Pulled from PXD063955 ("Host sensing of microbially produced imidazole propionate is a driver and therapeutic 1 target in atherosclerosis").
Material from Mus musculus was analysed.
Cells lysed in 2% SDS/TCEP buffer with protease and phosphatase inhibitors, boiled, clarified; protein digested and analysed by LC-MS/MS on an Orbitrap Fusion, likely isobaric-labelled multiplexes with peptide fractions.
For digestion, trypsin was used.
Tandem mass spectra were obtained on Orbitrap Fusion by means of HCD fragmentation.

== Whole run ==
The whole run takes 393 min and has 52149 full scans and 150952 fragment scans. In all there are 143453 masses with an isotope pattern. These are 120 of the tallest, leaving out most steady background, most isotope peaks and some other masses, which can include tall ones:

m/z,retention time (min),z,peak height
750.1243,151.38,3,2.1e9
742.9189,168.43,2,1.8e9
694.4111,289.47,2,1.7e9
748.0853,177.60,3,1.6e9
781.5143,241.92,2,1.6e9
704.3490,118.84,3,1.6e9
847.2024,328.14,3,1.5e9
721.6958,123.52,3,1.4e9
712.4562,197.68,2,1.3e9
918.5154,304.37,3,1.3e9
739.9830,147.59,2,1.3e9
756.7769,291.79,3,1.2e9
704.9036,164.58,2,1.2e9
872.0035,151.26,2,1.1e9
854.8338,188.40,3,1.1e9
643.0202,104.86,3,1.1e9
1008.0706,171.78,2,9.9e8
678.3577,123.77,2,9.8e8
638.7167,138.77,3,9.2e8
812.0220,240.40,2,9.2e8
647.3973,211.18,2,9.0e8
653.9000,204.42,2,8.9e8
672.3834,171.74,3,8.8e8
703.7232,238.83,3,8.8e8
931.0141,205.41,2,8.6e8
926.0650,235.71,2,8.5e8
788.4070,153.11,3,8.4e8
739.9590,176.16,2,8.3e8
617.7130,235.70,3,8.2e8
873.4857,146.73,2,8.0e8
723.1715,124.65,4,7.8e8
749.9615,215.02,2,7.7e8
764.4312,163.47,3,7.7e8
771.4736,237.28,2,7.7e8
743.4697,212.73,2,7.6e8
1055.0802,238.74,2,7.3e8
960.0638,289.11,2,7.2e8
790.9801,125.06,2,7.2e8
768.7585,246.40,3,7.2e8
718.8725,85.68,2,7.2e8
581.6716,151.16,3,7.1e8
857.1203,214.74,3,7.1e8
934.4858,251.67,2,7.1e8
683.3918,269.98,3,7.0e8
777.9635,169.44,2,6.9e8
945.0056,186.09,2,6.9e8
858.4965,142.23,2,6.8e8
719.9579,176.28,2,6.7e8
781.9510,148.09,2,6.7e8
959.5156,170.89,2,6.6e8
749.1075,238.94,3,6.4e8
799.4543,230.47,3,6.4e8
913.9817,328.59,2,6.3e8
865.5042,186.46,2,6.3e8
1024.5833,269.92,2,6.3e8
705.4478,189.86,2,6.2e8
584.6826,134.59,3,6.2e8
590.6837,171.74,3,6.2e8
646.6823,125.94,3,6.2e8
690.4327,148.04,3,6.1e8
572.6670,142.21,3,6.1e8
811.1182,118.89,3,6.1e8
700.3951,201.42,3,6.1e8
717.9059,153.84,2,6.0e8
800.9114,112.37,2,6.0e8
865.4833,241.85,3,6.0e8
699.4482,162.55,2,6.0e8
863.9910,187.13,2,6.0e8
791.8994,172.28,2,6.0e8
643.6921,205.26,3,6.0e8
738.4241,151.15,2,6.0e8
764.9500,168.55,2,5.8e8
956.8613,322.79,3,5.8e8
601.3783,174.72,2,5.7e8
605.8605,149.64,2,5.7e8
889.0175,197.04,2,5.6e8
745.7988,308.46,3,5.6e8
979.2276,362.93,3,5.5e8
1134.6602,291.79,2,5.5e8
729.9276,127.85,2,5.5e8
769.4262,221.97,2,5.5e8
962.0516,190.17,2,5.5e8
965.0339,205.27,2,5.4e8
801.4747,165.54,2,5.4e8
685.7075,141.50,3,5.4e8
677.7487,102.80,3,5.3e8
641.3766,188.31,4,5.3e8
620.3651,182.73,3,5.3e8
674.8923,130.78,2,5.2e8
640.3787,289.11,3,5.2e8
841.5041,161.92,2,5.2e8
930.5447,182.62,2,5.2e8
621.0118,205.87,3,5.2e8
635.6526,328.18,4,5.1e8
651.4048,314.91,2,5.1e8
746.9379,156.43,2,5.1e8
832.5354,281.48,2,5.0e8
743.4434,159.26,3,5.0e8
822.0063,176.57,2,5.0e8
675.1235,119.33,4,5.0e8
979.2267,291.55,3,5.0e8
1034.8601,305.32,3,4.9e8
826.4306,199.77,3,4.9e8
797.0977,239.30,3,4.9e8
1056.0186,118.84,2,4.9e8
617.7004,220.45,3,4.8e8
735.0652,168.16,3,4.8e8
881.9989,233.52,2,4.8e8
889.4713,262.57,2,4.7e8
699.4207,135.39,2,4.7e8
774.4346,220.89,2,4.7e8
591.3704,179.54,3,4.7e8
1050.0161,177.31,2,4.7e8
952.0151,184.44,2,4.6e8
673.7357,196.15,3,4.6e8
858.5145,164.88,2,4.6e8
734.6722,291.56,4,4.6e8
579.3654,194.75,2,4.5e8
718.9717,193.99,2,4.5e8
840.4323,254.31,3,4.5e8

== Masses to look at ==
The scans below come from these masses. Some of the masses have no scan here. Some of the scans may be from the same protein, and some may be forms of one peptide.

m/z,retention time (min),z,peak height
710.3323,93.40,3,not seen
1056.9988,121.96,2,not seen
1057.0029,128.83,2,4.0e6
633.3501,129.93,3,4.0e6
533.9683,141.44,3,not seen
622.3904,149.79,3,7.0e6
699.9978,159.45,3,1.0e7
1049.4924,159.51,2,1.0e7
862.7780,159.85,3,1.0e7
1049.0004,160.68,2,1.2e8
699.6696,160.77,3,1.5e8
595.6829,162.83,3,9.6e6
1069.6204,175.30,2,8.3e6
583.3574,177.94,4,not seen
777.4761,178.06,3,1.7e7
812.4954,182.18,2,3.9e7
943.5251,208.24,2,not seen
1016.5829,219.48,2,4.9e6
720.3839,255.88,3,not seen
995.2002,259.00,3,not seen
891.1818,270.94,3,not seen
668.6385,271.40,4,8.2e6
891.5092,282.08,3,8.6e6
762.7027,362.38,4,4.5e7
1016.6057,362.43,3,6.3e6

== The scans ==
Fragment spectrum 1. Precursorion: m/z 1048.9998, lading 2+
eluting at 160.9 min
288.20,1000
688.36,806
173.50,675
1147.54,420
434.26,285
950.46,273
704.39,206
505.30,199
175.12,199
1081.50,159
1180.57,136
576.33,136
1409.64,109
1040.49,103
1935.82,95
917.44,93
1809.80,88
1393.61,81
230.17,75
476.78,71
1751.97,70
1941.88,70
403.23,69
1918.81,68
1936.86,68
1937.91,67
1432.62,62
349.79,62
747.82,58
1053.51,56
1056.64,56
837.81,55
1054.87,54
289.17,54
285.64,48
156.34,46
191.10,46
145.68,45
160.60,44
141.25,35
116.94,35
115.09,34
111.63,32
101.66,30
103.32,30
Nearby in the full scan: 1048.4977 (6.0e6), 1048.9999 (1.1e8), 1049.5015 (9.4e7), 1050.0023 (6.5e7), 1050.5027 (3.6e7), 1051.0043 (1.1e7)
Peptide candidates:
  [+304.2071]-EAAQMDMVNDGVEDLR (prob. 99%)
Fragment matches: 175.12 is y1+ | 288.20 is y2+ | 403.23 is y3+ | 434.26 is b1+ | 505.30 is b2+ | 576.33 is b3+ | 688.36 is y6+ | 704.39 is b4+ | 917.44 is y8+ | 950.46 is b6+ | 1040.49 is p-NH3++ | 1053.51 is a7+ | 1081.50 is b7+ | 1147.54 is y10+ | 1180.57 is b8+ | 1393.61 is y12+ | 1409.64 is b10+ | 1809.80 is b14+

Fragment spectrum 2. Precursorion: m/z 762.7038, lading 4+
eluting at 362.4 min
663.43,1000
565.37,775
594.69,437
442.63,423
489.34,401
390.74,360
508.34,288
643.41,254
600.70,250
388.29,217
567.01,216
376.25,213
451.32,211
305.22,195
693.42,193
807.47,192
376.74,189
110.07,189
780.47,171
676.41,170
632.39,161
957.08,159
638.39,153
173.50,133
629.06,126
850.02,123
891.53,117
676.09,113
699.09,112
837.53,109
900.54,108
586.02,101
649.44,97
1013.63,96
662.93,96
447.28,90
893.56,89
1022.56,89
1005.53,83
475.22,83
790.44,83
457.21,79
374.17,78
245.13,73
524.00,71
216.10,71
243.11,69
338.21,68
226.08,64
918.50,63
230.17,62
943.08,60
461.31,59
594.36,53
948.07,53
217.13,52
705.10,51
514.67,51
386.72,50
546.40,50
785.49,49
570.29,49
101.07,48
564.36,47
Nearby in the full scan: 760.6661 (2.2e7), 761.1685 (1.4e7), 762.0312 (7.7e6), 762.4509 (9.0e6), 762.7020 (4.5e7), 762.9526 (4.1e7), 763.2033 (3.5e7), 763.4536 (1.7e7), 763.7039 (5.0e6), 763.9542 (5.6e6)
Peptide candidates:
  [+304.2071]-ALPGHLK[+304.2071]PFETLLSQNQGGK[+304.2071] (prob. 99%)
Fragment matches: 101.07 is imm(Q) | 110.07 is imm(H) | 216.10 is int SQ | 217.13 is int PF-CO | 243.11 is int QN | 245.13 is int PF | 305.22 is whole tag | 374.17 is int PFE | 376.25 is b1+ | 390.74 is b5++ | 442.63 is b7+++ | 447.28 is b6++ | 451.32 is y1+ | 475.22 is int PFET | 489.34 is b2+ | 508.34 is y2+ | 524.00 is b9+++ | 546.40 is int LK[+304.2071] | 565.37 is y3+ | 567.01 is b10+++ | 600.70 is b11+++ | 638.39 is b12+++ | 643.41 is b4+ | 663.43 is b7++ | 676.09 is b13+++ | 693.42 is y4+ | 705.10 is b14+++ | 780.47 is b5+ | 785.49 is b9++ | 790.44 is y5-NH3+ | 807.47 is y5+ | 837.53 is int PGHLK[+304.2071] | 850.02 is b10++ | 893.56 is b6+ | 900.54 is b11++ | 918.50 is y6-NH3+ | 948.07 is b12-H2O++ | 957.08 is b12++ | 1005.53 is y7-NH3+ | 1013.63 is b13++ | 1022.56 is y7+

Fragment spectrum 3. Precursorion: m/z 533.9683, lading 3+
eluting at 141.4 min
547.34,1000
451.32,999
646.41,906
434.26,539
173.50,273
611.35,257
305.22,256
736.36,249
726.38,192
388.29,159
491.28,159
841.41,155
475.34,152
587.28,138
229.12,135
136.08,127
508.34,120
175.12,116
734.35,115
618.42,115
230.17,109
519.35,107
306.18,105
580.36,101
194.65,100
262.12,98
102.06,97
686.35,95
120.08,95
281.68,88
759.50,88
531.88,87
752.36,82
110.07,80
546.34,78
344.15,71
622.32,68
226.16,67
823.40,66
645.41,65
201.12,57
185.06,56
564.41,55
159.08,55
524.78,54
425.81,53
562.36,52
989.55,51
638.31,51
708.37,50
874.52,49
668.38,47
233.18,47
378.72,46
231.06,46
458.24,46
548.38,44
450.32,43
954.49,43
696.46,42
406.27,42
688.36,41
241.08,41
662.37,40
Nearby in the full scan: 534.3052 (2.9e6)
Peptide candidates:
  [+304.2071]-ELVLDN[+0.9840]C[+57.0215]K[+304.2071] (prob. 99%)
Fragment matches: 102.06 is imm(E) | 201.12 is int LD-CO | 226.16 is y1++ | 229.12 is int LD | 231.06 is int DN[+0.9840] | 305.22 is whole tag | 306.18 is y2++ | 344.15 is int LDN[+0.9840] | 406.27 is a1+ | 434.26 is b1+ | 451.32 is y1+ | 519.35 is a2+ | 547.34 is b2+ | 611.35 is y2+ | 618.42 is a3+ | 646.41 is b3+ | 708.37 is y3-H2O+ | 726.38 is y3+ | 759.50 is b4+ | 823.40 is y4-H2O+ | 841.41 is y4+ | 874.52 is b5+ | 954.49 is y5+ | 989.55 is b6+

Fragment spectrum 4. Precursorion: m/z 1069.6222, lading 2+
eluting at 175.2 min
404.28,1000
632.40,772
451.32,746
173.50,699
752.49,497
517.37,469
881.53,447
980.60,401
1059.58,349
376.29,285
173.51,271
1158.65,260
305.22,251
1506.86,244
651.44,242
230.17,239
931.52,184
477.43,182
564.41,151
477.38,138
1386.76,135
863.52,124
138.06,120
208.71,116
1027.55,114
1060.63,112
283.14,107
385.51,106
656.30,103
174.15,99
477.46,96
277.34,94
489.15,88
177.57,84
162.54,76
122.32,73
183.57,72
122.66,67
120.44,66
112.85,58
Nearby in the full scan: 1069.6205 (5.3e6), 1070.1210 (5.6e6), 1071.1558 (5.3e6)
Peptide candidates:
  [+304.2071]-VLN[+0.9840]GNQQVVETSLK[+304.2071] (prob. 99%)
Fragment matches: 305.22 is whole tag | 376.29 is a1+ | 404.28 is b1+ | 451.32 is y1+ | 517.37 is b2+ | 564.41 is y2+ | 632.40 is b3+ | 651.44 is y3+ | 752.49 is y4+ | 863.52 is y5-H2O+ | 881.53 is y5+ | 931.52 is b6+ | 980.60 is y6+ | 1059.58 is b7+ | 1060.63 is p-H2O++ | 1158.65 is b8+ | 1386.76 is b10+ | 1506.86 is y11+

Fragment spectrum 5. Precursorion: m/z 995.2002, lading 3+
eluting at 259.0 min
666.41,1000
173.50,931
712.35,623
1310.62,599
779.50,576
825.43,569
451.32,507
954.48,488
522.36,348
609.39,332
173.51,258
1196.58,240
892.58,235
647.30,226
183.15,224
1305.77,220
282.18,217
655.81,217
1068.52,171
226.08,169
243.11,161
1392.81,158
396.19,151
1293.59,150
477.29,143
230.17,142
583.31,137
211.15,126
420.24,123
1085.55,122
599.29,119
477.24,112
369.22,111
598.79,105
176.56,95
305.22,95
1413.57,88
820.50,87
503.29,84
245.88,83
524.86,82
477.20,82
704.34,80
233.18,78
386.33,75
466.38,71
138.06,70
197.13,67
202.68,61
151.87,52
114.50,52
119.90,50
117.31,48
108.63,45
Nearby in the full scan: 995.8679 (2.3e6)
Peptide candidates:
  [+304.2071]-DYEIENQNPLASPTNTLLGSAK[+304.2071] (prob. 99%)
Fragment matches: 183.15 is int PL-CO | 211.15 is int PL | 243.11 is int NQ | 282.18 is int PLA | 305.22 is whole tag | 369.22 is int PLAS | 420.24 is b1+ | 451.32 is y1+ | 522.36 is y2+ | 583.31 is b2+ | 609.39 is y3+ | 666.41 is y4+ | 712.35 is b3+ | 779.50 is y5+ | 825.43 is b4+ | 892.58 is y6+ | 954.48 is b5+ | 1068.52 is b6+ | 1196.58 is b7+ | 1293.59 is b8-NH3+ | 1305.77 is y10+ | 1310.62 is b8+ | 1392.81 is y11+

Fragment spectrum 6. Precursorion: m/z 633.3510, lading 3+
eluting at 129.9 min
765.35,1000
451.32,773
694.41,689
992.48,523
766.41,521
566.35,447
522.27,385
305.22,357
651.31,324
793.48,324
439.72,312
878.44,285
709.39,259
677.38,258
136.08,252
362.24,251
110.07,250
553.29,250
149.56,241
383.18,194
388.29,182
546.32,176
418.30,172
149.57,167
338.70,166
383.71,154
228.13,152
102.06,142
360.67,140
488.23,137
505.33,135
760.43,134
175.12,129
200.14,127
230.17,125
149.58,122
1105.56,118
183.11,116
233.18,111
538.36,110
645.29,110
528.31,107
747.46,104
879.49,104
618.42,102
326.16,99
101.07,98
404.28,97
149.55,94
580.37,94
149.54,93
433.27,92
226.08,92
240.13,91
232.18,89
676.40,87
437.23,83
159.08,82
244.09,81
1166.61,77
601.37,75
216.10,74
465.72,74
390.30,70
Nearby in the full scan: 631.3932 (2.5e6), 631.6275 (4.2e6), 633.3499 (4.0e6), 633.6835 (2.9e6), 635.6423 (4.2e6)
Peptide candidates:
  [+304.2071]-GC[+57.0215]ENLNLVQDK[+304.2071] (prob. 99%)
Fragment matches: 101.07 is imm(Q) | 102.06 is imm(E) | 200.14 is int NL-CO | 216.10 is int EN-CO | 226.08 is int EN-H2O | 228.13 is int NL | 244.09 is int EN | 305.22 is whole tag | 338.70 is y3-H2O++ | 362.24 is b1+ | 451.32 is y1+ | 522.27 is b2+ | 566.35 is y2+ | 651.31 is b3+ | 676.40 is y3-H2O+ | 677.38 is y3-NH3+ | 694.41 is y3+ | 765.35 is b4+ | 793.48 is y4+ | 878.44 is b5+ | 992.48 is b6+ | 1105.56 is b7+

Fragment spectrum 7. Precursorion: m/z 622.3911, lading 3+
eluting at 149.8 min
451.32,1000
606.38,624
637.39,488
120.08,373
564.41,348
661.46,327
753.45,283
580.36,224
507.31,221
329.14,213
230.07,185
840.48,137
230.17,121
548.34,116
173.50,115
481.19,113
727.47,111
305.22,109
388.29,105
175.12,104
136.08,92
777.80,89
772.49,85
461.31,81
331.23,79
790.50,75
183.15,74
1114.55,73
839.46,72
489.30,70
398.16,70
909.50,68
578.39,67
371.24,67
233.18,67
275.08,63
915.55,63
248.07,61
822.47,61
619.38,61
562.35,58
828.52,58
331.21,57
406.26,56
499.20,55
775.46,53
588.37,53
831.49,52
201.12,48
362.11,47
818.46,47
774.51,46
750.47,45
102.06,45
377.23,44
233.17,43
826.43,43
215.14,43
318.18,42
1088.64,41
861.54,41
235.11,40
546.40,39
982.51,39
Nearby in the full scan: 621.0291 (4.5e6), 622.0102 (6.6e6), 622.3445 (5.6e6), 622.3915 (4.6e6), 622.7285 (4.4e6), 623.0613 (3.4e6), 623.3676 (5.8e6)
Peptide candidates:
  IK[+304.2071]DLSTIEPLK[+304.2071] (prob. 50%)
  LK[+304.2071]DISTLEPLK[+304.2071] (prob. 50%)
The I/L forms fit the peaks equally well.
Fragment matches for the leading candidate: 102.06 is imm(E) | 305.22 is whole tag | 331.21 is b3++ | 331.23 is y3++ | 451.32 is y1+ | 546.40 is b2+ | 564.41 is y2+ | 661.46 is y3+ | 772.49 is y4-H2O+ | 774.51 is b4+ | 790.50 is y4+ | 861.54 is b5+

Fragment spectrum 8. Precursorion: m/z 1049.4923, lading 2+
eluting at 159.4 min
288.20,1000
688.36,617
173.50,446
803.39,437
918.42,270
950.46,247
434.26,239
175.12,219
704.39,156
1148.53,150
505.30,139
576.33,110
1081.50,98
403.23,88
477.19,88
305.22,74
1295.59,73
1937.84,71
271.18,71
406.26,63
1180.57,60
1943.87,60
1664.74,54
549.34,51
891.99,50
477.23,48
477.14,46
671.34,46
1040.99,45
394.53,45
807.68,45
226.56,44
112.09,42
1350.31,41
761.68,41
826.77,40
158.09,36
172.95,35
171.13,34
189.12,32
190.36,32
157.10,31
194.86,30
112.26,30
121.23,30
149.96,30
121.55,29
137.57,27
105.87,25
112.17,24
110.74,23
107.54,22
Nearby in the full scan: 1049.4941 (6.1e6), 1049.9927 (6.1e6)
Relative to scan 1, the neutral mass is about 0.98 Da heavier. Shared peaks include that scan's b4+, b6+, b7+, b8+, y1+, y2+, y3+ and y6+. Moved by the same mass: that scan's y8+ to 918.42, y10+ to 1148.53.
Peptide candidates:
  [+304.2071]-EAAQMDMVN[+0.9840]DGVEDLR (prob. 99%)
Fragment matches: 112.09 is imm(R-NH3) | 157.10 is int GV | 158.09 is y1-NH3+ | 175.12 is y1+ | 271.18 is y2-NH3+ | 288.20 is y2+ | 305.22 is whole tag | 403.23 is y3+ | 406.26 is a1+ | 434.26 is b1+ | 505.30 is b2+ | 576.33 is b3+ | 671.34 is y6-NH3+ | 688.36 is y6+ | 704.39 is b4+ | 803.39 is y7+ | 918.42 is y8+ | 950.46 is b6+ | 1081.50 is b7+ | 1148.53 is y10+ | 1180.57 is b8+ | 1295.59 is b9+ | 1664.74 is y15+

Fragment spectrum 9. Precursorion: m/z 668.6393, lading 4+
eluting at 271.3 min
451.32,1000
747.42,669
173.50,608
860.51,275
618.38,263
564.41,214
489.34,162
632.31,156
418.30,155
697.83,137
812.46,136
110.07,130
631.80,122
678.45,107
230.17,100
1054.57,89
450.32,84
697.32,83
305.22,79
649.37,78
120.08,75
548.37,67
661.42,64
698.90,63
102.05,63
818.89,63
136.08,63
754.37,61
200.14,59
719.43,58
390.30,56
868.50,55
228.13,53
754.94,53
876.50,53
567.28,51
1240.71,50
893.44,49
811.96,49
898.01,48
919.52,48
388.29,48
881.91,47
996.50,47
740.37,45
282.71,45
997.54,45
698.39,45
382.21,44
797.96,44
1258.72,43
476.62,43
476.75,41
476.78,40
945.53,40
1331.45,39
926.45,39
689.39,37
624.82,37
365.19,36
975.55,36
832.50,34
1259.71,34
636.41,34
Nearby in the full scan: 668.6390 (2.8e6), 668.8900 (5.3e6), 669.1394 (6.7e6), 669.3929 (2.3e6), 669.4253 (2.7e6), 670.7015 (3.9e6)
Peptide candidates:
  [+304.2071]-LAEELPSLTHLNLSGNNLK[+304.2071] (prob. 99%)
Fragment matches: 102.05 is imm(E) | 110.07 is imm(H) | 200.14 is int LN-CO | 228.13 is int LN | 282.71 is y2++ | 305.22 is whole tag | 365.19 is int HLN | 390.30 is a1+ | 418.30 is b1+ | 451.32 is y1+ | 489.34 is b2+ | 564.41 is y2+ | 618.38 is b3+ | 649.37 is int PSLTHL | 661.42 is y3-NH3+ | 678.45 is y3+ | 689.39 is b10-H2O++ | 698.39 is b10++ | 698.90 is y10-NH3++ | 719.43 is a4+ | 747.42 is b4+ | 754.94 is b11++ | 811.96 is b12++ | 860.51 is b5+ | 868.50 is b13++ | 898.01 is y14-NH3++ | 919.52 is y6-NH3+ | 997.54 is b16++ | 1054.57 is b17++ | 1240.71 is b9-H2O+ | 1258.72 is b9+

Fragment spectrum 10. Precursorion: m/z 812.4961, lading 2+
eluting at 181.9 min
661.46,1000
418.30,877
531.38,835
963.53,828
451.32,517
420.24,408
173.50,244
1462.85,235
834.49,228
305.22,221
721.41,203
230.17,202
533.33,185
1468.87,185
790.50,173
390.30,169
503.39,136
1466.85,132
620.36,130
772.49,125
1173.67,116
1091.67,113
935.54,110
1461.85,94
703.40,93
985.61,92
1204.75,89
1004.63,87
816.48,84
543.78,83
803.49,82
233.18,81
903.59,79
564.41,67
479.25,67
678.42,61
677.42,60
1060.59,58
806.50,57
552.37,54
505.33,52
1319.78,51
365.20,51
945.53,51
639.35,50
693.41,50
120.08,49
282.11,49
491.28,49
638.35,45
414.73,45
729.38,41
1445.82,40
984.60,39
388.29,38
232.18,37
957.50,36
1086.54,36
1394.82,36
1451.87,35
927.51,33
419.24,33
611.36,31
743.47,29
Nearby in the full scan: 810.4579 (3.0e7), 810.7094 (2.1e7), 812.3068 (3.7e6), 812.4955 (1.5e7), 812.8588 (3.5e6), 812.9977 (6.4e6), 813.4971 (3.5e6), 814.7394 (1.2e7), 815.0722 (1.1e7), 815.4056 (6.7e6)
Peptide candidates:
  [+304.2071]-DISTLEPLK[+304.2071] (prob. 65%)
  [+304.2071]-DLSTIEPLK[+304.2071] (prob. 35%)
The I/L forms fit the peaks equally well.
Fragment matches for the leading candidate: 305.22 is whole tag | 420.24 is b1+ | 451.32 is y1+ | 505.33 is a2+ | 533.33 is b2+ | 564.41 is y2+ | 620.36 is b3+ | 661.46 is y3+ | 693.41 is a4+ | 703.40 is b4-H2O+ | 721.41 is b4+ | 772.49 is y4-H2O+ | 790.50 is y4+ | 803.49 is p-H2O++ | 806.50 is a5+ | 816.48 is b5-H2O+ | 834.49 is b5+ | 903.59 is y5+ | 935.54 is a6+ | 945.53 is b6-H2O+ | 963.53 is b6+ | 1004.63 is y6+ | 1060.59 is b7+ | 1091.67 is y7+ | 1173.67 is b8+ | 1204.75 is y8+

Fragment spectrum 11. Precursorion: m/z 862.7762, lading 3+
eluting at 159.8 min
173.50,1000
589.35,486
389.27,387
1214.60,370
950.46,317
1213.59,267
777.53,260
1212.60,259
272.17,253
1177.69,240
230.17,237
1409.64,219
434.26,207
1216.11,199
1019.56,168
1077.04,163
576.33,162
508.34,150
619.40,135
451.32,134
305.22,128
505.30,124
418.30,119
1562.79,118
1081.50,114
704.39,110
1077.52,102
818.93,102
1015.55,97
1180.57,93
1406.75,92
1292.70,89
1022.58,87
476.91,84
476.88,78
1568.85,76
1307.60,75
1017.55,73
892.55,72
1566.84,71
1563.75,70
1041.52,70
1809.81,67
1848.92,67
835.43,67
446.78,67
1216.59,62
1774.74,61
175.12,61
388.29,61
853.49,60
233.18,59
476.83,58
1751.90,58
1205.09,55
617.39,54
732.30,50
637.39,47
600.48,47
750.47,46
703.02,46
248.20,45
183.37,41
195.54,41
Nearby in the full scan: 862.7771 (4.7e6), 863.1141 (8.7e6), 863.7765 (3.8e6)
Relative to scan 1, this peptide measures about 489.32 Da heavier. The peaks in common include scan 1's b2+, b3+, b4+, b6+, b7+, b8+, b10+ and b14+. Shifted by that mass: scan 1's y2+ to 777.53 (y4+ here), y3+ to 892.55 (y5+ here), y6+ to 1177.69 (y8+ here), y8+ to 1406.75 (y10+ here).
Peptide candidates:
  [+304.2071]-EAAQMDMVNDGVEDLRGK[+304.2071] (prob. 99%)
Fragment matches: 305.22 is whole tag | 389.27 is y4++ | 434.26 is b1+ | 446.78 is y5++ | 451.32 is y1+ | 505.30 is b2+ | 508.34 is y2+ | 576.33 is b3+ | 589.35 is y8++ | 704.39 is b4+ | 777.53 is y4+ | 818.93 is y12++ | 835.43 is b5+ | 892.55 is y5+ | 950.46 is b6+ | 1041.52 is y16++ | 1077.04 is y17++ | 1081.50 is b7+ | 1177.69 is y8+ | 1180.57 is b8+ | 1406.75 is y10+ | 1409.64 is b10+ | 1751.90 is y13+ | 1809.81 is b14+

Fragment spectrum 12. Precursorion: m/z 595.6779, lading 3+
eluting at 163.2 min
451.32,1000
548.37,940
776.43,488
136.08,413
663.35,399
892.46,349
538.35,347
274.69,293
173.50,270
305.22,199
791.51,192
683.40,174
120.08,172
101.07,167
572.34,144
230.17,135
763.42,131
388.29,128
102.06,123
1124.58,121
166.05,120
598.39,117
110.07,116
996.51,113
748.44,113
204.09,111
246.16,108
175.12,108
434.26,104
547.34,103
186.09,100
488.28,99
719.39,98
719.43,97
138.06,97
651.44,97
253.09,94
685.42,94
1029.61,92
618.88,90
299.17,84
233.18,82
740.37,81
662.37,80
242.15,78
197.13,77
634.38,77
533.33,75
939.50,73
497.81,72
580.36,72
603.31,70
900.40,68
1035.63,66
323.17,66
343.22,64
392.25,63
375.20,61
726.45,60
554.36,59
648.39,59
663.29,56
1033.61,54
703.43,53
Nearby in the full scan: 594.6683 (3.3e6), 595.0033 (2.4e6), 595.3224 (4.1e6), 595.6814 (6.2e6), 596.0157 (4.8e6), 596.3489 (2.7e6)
Peptide candidates:
  [+304.2071]-PTC[+57.0215]LYGQLPK[+304.2071] (prob. 99%)
Fragment matches: 101.07 is imm(Q) | 136.08 is imm(Y) | 274.69 is y2++ | 299.17 is int GQL | 305.22 is whole tag | 451.32 is y1+ | 548.37 is y2+ | 663.35 is b3+ | 748.44 is a4+ | 776.43 is b4+ | 939.50 is b5+ | 996.51 is b6+ | 1124.58 is b7+

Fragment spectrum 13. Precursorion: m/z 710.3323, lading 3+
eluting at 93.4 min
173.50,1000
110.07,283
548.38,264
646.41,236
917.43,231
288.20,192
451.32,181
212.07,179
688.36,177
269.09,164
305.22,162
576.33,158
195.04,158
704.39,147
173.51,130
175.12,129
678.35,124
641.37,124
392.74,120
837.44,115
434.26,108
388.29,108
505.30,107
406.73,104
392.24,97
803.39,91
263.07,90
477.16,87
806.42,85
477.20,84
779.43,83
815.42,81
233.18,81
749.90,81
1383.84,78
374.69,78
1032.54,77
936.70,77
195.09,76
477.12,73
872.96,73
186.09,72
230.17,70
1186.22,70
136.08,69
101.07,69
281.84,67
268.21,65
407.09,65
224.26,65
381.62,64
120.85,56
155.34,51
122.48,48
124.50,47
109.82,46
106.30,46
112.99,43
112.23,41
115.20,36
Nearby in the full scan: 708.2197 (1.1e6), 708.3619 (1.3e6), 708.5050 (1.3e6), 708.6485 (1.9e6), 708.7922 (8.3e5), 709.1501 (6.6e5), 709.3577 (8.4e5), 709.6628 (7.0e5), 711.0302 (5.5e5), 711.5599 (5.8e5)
Compared with scan 1, this peptide measures about 31.99 Da heavier. Shared peaks include scan 1's b1+, b2+, b3+, b4+, y1+, y2+, y6+ and y8+.
Peptide candidates:
  [+304.2071]-EAAQM[+15.9949]DM[+15.9949]VNDGVEDLR (prob. 99%)
Fragment matches: 101.07 is imm(Q) | 175.12 is y1+ | 288.20 is y2+ | 305.22 is whole tag | 434.26 is b1+ | 505.30 is b2+ | 576.33 is b3+ | 688.36 is y6+ | 704.39 is b4+ | 803.39 is y7+ | 917.43 is y8+

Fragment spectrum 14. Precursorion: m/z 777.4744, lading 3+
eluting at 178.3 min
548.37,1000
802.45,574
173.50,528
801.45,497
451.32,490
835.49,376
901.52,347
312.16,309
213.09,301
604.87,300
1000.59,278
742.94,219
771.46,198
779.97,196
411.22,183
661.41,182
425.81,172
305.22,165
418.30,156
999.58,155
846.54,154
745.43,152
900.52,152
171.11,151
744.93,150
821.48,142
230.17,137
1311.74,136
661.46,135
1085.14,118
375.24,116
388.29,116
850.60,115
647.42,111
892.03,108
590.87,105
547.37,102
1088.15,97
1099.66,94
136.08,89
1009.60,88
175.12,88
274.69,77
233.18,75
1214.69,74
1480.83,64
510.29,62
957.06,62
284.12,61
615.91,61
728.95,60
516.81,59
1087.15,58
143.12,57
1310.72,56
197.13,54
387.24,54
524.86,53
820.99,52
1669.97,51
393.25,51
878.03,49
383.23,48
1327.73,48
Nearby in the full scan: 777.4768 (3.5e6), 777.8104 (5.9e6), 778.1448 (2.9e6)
Relative to scan 12, the neutral mass is about 545.39 Da heavier. The peaks in common include scan 12's y1+, y2+ and y2++. Moved by the same mass: scan 12's b7+ to 1669.97 (b9+ here).
Peptide candidates:
  [+304.2071]-LK[+304.2071]PTC[+57.0215]LYGQLPK[+304.2071] (prob. 99%)
Fragment matches: 136.08 is imm(Y) | 274.69 is y2++ | 305.22 is whole tag | 418.30 is b1+ | 425.81 is b2++ | 451.32 is y1+ | 524.86 is b4++ | 548.37 is y2+ | 604.87 is b5++ | 661.41 is b6++ | 661.46 is y3+ | 742.94 is b7++ | 771.46 is b8++ | 835.49 is b9++ | 846.54 is y5+ | 850.60 is b2+ | 892.03 is b10++ | 957.06 is y11++ | 1009.60 is y6+ | 1480.83 is y10+ | 1669.97 is b9+

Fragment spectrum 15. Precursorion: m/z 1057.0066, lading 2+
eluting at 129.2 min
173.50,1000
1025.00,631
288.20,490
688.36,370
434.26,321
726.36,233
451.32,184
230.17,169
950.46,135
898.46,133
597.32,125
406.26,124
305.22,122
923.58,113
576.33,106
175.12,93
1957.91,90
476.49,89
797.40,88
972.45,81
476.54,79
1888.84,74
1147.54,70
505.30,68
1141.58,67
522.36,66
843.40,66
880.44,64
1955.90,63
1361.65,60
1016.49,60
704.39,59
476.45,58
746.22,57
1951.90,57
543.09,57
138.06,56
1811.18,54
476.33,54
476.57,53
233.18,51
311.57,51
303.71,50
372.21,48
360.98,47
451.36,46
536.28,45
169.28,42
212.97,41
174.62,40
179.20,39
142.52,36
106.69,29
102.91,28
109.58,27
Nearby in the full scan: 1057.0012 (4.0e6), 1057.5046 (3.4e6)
Against scan 13, the neutral mass is about 15.98 Da lighter. The peaks in common include that scan's b1+, b2+, b3+, b4+, y1+, y2+ and y6+.
Peptide candidates:
  [+304.2071]-EAAQMDM[+15.9949]VNDGVEDLR (prob. 65%)
  [+304.2071]-EAAQM[+15.9949]DMVNDGVEDLR (prob. 25%)
The peaks do not settle the modification site.
Fragment matches for the leading candidate: 175.12 is y1+ | 288.20 is y2+ | 305.22 is whole tag | 406.26 is a1+ | 434.26 is b1+ | 505.30 is b2+ | 576.33 is b3+ | 688.36 is y6+ | 704.39 is b4+ | 950.46 is b6+ | 1016.49 is y9+ | 1025.00 is p-CH4SO++

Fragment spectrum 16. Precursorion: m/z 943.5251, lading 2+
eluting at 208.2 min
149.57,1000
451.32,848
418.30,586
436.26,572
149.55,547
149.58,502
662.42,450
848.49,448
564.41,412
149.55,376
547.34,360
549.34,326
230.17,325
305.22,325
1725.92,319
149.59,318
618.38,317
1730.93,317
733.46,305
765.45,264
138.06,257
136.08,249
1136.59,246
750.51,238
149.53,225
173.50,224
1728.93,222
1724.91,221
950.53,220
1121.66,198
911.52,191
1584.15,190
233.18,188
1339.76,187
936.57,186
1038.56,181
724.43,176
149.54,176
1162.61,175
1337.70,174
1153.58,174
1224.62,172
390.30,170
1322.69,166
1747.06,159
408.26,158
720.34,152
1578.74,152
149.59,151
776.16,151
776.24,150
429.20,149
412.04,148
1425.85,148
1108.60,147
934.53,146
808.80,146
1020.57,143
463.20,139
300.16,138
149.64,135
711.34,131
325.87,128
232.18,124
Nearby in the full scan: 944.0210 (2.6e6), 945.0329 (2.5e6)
Peptide candidates:
  [+304.2071]-MLLADQGQ[+0.9840]SWK[+304.2071] (prob. 75%)
  [+304.2071]-MLLADQ[+0.9840]GQSWK[+304.2071] (prob. 25%)
The peaks do not settle the modification site.
Fragment matches for the leading candidate: 300.16 is int LAD | 305.22 is whole tag | 408.26 is a1+ | 436.26 is b1+ | 451.32 is y1+ | 549.34 is b2+ | 662.42 is b3+ | 724.43 is y3+ | 733.46 is b4+ | 848.49 is b5+ | 1038.56 is y6+ | 1153.58 is y7+ | 1162.61 is b8+ | 1224.62 is y8+ | 1337.70 is y9+

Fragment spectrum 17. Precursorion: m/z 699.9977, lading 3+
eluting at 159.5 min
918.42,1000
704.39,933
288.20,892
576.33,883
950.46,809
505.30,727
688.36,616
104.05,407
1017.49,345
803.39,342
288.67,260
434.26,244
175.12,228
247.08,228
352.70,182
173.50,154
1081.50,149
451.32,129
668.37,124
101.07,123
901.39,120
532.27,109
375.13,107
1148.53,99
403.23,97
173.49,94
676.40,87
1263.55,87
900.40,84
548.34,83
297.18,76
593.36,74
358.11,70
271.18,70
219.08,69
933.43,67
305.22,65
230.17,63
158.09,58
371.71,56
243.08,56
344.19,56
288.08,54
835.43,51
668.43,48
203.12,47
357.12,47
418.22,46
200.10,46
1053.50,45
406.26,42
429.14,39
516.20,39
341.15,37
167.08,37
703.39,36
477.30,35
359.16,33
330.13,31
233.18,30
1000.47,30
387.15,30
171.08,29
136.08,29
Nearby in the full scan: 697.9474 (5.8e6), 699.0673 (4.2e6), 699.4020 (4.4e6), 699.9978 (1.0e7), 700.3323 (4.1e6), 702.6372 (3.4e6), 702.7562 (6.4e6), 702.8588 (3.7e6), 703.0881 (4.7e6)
The same neutral mass as scan 8, at another charge and at about the same time. Recurring here: scan 8's b7+, y1+, y2+, y3+, y6+, y7+, y8+ and y10+.
Peptide candidates:
  [+304.2071]-EAAQMDMVN[+0.9840]DGVEDLR (prob. 99%)
Fragment matches: 101.07 is imm(Q) | 104.05 is imm(M) | 158.09 is y1-NH3+ | 175.12 is y1+ | 200.10 is int AQ | 219.08 is int MD-CO | 247.08 is int MD | 271.18 is y2-NH3+ | 288.08 is int N[+0.9840]DG | 288.20 is y2+ | 305.22 is whole tag | 330.13 is int VN[+0.9840]D | 375.13 is int QMD | 387.15 is int VN[+0.9840]DG | 403.23 is y3+ | 406.26 is a1+ | 434.26 is b1+ | 477.30 is a2+ | 505.30 is b2+ | 532.27 is y4+ | 548.34 is a3+ | 576.33 is b3+ | 676.40 is a4+ | 688.36 is y6+ | 704.39 is b4+ | 803.39 is y7+ | 835.43 is b5+ | 900.40 is y8-H2O+ | 901.39 is y8-NH3+ | 918.42 is y8+ | 933.43 is b6-NH3+ | 950.46 is b6+ | 1017.49 is y9+ | 1053.50 is a7+ | 1081.50 is b7+ | 1148.53 is y10+ | 1263.55 is y11+

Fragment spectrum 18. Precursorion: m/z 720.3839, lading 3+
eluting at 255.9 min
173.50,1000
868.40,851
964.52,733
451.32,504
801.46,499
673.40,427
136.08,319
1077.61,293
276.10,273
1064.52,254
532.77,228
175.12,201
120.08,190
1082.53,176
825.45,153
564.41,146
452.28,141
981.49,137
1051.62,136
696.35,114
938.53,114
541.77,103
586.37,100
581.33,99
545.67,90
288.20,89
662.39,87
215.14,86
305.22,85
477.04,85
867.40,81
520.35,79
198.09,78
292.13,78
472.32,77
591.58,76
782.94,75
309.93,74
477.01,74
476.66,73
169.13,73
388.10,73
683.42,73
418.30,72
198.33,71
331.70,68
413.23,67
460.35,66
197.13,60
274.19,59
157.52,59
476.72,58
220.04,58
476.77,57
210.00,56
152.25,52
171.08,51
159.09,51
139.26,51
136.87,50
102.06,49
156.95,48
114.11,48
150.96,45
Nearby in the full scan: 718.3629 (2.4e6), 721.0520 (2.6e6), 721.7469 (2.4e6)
Peptide candidates:
  [+304.2071]-FEDGDLTLYQSNAILR (prob. 99%)
Fragment matches: 102.06 is imm(E) | 120.08 is imm(F) | 136.08 is imm(Y) | 175.12 is y1+ | 197.13 is int LT-H2O | 215.14 is int LT | 288.20 is y2+ | 292.13 is int YQ | 305.22 is whole tag | 452.28 is b1+ | 472.32 is y4+ | 581.33 is b2+ | 586.37 is y5+ | 673.40 is y6+ | 696.35 is b3+ | 801.46 is y7+ | 868.40 is b5+ | 964.52 is y8+ | 981.49 is b6+ | 1064.52 is b7-H2O+ | 1077.61 is y9+ | 1082.53 is b7+

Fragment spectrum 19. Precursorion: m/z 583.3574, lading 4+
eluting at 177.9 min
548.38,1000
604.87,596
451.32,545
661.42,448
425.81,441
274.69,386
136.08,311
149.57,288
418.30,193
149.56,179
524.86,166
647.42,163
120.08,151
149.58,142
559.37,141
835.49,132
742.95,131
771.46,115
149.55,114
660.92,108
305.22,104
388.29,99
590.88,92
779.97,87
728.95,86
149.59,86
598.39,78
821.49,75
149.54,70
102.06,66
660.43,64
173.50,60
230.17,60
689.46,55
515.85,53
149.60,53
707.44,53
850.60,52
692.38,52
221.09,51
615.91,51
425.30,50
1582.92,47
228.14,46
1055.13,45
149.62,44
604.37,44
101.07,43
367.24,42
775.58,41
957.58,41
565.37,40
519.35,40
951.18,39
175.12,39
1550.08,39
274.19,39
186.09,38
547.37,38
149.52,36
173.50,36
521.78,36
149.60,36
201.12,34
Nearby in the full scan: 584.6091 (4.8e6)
Same neutral mass as scan 14, in a different charge state and at about the same time. Recurring here: that scan's b5++, b6++, b7++, b8++, b9++, y1+, y2+ and y2++.
Peptide candidates:
  [+304.2071]-LK[+304.2071]PTC[+57.0215]LYGQLPK[+304.2071] (prob. 99%)
Fragment matches: 101.07 is imm(Q) | 136.08 is imm(Y) | 186.09 is int GQ | 221.09 is int YG | 274.69 is y2++ | 305.22 is whole tag | 418.30 is b1+ | 425.81 is b2++ | 451.32 is y1+ | 515.85 is b4-H2O++ | 524.86 is b4++ | 548.38 is y2+ | 604.87 is b5++ | 661.42 is b6++ | 742.95 is b7++ | 771.46 is b8++ | 835.49 is b9++ | 850.60 is b2+

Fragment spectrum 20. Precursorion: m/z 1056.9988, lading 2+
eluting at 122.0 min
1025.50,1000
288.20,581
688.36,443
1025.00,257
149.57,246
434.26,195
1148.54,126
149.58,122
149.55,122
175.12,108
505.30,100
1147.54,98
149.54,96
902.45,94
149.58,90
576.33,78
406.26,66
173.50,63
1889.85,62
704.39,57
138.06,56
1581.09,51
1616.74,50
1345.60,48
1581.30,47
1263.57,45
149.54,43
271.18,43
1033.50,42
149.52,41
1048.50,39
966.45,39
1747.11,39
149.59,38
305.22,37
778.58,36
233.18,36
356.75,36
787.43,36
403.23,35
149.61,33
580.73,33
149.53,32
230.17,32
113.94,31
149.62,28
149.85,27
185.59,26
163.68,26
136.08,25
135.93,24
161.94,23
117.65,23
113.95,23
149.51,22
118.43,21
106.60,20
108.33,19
Relative to scan 13, the neutral mass is about 15.99 Da lighter. Shared peaks include scan 13's b1+, b2+, b3+, b4+, y1+, y2+ and y6+.
Peptide candidates:
  [+304.2071]-EAAQM[+15.9949]DMVNDGVEDLR (prob. 98%)
Fragment matches: 175.12 is y1+ | 271.18 is y2-NH3+ | 288.20 is y2+ | 305.22 is whole tag | 403.23 is y3+ | 406.26 is a1+ | 434.26 is b1+ | 505.30 is b2+ | 576.33 is b3+ | 688.36 is y6+ | 704.39 is b4+ | 787.43 is b5-CH4SO+ | 902.45 is b6-CH4SO+ | 966.45 is b6+ | 1025.00 is p-CH4SO++ | 1147.54 is y10+ | 1148.54 is y10+ 13C

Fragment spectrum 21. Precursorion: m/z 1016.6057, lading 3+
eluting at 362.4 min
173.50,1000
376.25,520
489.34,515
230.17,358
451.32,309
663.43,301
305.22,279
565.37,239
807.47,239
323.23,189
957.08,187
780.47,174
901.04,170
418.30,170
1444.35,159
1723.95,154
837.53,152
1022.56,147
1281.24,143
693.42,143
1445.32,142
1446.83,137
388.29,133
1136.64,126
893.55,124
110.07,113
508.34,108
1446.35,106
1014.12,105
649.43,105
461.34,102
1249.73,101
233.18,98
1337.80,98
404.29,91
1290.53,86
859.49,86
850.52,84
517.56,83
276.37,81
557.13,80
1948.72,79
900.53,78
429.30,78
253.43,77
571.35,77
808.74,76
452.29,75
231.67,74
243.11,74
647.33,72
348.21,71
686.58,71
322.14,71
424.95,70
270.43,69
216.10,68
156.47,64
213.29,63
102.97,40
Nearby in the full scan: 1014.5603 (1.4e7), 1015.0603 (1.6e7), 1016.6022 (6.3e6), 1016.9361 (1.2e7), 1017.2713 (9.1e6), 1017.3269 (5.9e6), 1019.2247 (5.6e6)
Same neutral mass as scan 2, at another charge and at about the same time. Recurring here: scan 2's b11++, b12++, y1+, y2+, y3+, y4+, y5+ and y7+.
Peptide candidates:
  [+304.2071]-ALPGHLK[+304.2071]PFETLLSQNQGGK[+304.2071] (prob. 90%)
Fragment matches: 110.07 is imm(H) | 243.11 is int QGG | 305.22 is whole tag | 376.25 is b1+ | 451.32 is y1+ | 461.34 is a2+ | 489.34 is b2+ | 508.34 is y2+ | 565.37 is y3+ | 663.43 is b7++ | 693.42 is y4+ | 780.47 is b5+ | 807.47 is y5+ | 837.53 is int PGHLK[+304.2071] | 893.55 is b6+ | 900.53 is b11++ | 957.08 is b12++ | 1022.56 is y7+

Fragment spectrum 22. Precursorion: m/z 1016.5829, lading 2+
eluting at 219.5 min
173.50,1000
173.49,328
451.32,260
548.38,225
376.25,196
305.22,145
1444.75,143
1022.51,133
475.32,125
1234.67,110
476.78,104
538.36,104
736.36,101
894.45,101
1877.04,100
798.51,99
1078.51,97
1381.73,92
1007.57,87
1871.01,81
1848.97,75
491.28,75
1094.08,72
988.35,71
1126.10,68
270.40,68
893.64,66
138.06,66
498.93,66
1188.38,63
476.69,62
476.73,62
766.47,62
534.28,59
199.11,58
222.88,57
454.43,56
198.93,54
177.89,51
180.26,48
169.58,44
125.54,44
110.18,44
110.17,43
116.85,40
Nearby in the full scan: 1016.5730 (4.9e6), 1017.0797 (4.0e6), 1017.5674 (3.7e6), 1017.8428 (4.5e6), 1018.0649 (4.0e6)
Peptide candidates:
  [+304.2071]-ADTSSQGALVFLSK[+304.2071] (prob. 99%)
Fragment matches: 305.22 is whole tag | 376.25 is b1+ | 451.32 is y1+ | 491.28 is b2+ | 538.36 is y2+ | 798.51 is y4+ | 894.45 is b6+ | 1022.51 is b8+ | 1234.67 is b10+ | 1381.73 is b11+

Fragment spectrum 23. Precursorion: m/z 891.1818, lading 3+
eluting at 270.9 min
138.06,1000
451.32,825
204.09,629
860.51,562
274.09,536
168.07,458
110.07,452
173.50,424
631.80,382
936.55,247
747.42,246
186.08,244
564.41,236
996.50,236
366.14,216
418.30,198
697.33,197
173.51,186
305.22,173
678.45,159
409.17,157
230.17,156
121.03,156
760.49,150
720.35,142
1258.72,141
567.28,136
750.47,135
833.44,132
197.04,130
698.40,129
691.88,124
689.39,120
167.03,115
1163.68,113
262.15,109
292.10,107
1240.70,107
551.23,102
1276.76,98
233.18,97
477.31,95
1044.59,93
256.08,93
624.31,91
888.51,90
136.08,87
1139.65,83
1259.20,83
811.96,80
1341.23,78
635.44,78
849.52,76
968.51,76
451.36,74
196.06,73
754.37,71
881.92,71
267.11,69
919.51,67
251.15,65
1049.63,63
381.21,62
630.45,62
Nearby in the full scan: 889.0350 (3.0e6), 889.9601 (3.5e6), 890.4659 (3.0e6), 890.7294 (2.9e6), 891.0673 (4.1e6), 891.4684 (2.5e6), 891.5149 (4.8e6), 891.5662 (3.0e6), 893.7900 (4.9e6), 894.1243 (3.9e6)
Same neutral mass as scan 9, in a different charge state and at about the same time. Shared peaks include that scan's b4+, b5+, b9+, b10++, b12++, y1+, y2+ and y3+.
Peptide candidates:
  [+304.2071]-LAEELPSLTHLNLSGNNLK[+304.2071] (prob. 99%)
Fragment matches: 110.07 is imm(H) | 305.22 is whole tag | 418.30 is b1+ | 451.32 is y1+ | 564.41 is y2+ | 678.45 is y3+ | 689.39 is b10-H2O++ | 698.40 is b10++ | 747.42 is b4+ | 811.96 is b12++ | 849.52 is y5+ | 860.51 is b5+ | 919.51 is y6-NH3+ | 936.55 is y6+ | 1044.59 is b7+ | 1049.63 is y7+ | 1163.68 is y8+ | 1258.72 is b9+ | 1276.76 is y9+

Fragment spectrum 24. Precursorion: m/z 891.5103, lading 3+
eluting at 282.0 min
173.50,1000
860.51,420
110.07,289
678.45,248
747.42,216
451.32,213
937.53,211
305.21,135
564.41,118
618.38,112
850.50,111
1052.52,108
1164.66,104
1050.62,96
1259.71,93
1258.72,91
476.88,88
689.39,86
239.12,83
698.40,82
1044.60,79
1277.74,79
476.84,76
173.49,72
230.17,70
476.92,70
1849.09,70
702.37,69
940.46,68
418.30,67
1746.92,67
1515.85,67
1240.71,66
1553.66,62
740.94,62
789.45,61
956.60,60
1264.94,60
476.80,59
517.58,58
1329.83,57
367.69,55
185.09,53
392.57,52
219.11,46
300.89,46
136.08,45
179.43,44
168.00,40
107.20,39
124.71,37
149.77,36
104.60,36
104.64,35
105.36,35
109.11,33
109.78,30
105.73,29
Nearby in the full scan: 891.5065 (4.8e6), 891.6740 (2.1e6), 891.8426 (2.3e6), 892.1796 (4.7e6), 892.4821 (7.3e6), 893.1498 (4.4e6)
Compared with scan 9, the neutral mass is about 0.98 Da heavier. Shared peaks include that scan's b3+, b4+, b5+, b9+, b10++, y1+, y2+ and y3+.
Peptide candidates:
  [+304.2071]-LAEELPSLTHLNLSGN[+0.9840]NLK[+304.2071] (prob. 98%)
Fragment matches: 110.07 is imm(H) | 185.09 is int PS | 239.12 is int TH | 305.21 is whole tag | 418.30 is b1+ | 451.32 is y1+ | 564.41 is y2+ | 618.38 is b3+ | 678.45 is y3+ | 689.39 is b10-H2O++ | 698.40 is b10++ | 747.42 is b4+ | 850.50 is y5+ | 860.51 is b5+ | 937.53 is y6+ | 1044.60 is b7+ | 1050.62 is y7+ | 1164.66 is y8+ | 1240.71 is b9-H2O+ | 1258.72 is b9+ | 1277.74 is y9+ | 1515.85 is y11+

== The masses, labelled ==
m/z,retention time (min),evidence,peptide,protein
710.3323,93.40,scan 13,[+304.2071]-EAAQM[+15.9949]DM[+15.9949]VNDGVEDLR,Gstp1
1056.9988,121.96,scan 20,[+304.2071]-EAAQM[+15.9949]DMVNDGVEDLR,Gstp1
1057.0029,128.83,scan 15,[+304.2071]-EAAQMDM[+15.9949]VNDGVEDLR (site uncertain),Gstp1
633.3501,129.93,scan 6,[+304.2071]-GC[+57.0215]ENLNLVQDK[+304.2071],Nufip2
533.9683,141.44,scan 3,[+304.2071]-ELVLDN[+0.9840]C[+57.0215]K[+304.2071],Anp32b (or a close relative)
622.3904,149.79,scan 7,IK[+304.2071]DLSTIEPLK[+304.2071] (I or L uncertain),Anp32b (or a close relative)
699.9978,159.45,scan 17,[+304.2071]-EAAQMDMVN[+0.9840]DGVEDLR,Gstp1
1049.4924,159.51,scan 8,[+304.2071]-EAAQMDMVN[+0.9840]DGVEDLR,Gstp1
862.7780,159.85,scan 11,[+304.2071]-EAAQMDMVNDGVEDLRGK[+304.2071],Gstp1
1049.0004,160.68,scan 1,[+304.2071]-EAAQMDMVNDGVEDLR,Gstp1
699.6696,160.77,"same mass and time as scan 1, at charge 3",[+304.2071]-EAAQMDMVNDGVEDLR,Gstp1
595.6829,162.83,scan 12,[+304.2071]-PTC[+57.0215]LYGQLPK[+304.2071],Gstp1 (or a close relative)
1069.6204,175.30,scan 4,[+304.2071]-VLN[+0.9840]GNQQVVETSLK[+304.2071],Nufip2
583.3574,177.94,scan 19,[+304.2071]-LK[+304.2071]PTC[+57.0215]LYGQLPK[+304.2071],Gstp1 (or a close relative)
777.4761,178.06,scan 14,[+304.2071]-LK[+304.2071]PTC[+57.0215]LYGQLPK[+304.2071],Gstp1 (or a close relative)
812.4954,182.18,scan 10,[+304.2071]-DISTLEPLK[+304.2071] (I or L uncertain),Anp32b (or a close relative)
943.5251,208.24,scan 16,[+304.2071]-MLLADQGQ[+0.9840]SWK[+304.2071] (site uncertain),Gstp1 (or a close relative)
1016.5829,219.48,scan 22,[+304.2071]-ADTSSQGALVFLSK[+304.2071],Nufip2
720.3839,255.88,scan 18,[+304.2071]-FEDGDLTLYQSNAILR,Gstp1 (or a close relative)
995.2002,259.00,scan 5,[+304.2071]-DYEIENQNPLASPTNTLLGSAK[+304.2071],Nufip2
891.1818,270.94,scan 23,[+304.2071]-LAEELPSLTHLNLSGNNLK[+304.2071],Anp32b
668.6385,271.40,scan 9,[+304.2071]-LAEELPSLTHLNLSGNNLK[+304.2071],Anp32b
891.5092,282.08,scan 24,[+304.2071]-LAEELPSLTHLNLSGN[+0.9840]NLK[+304.2071],Anp32b
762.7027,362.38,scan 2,[+304.2071]-ALPGHLK[+304.2071]PFETLLSQNQGGK[+304.2071],Gstp1 (or a close relative)
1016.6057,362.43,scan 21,[+304.2071]-ALPGHLK[+304.2071]PFETLLSQNQGGK[+304.2071],Gstp1 (or a close relative)

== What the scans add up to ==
- Scans 1, 2, 8, 11, 12, 13, 14, 15, 16, 17, 18, 19, 20 and 21: 7 peptides of Glutathione S-transferase P 1 (Gstp1, P19157). These scans cover residues 20-30, 44-71, 86-103 and 122-141 of its 210 residues. 5 of the peptides could also come from a close relative.
- Scans 3, 7, 9, 10, 23 and 24: 4 peptides of Acidic leucine-rich nuclear phosphoprotein 32 family member B (Anp32b, Q9EST5). These scans cover residues 21-28 and 83-110 of its 272 residues. 3 of the peptides could also come from a close relative.
- Scans 4, 5, 6 and 22: 4 peptides of FMR1-interacting protein NUFIP2 (Nufip2, Q5F2E7). These scans cover residues 124-137, 234-244 and 601-636 of its 692 residues.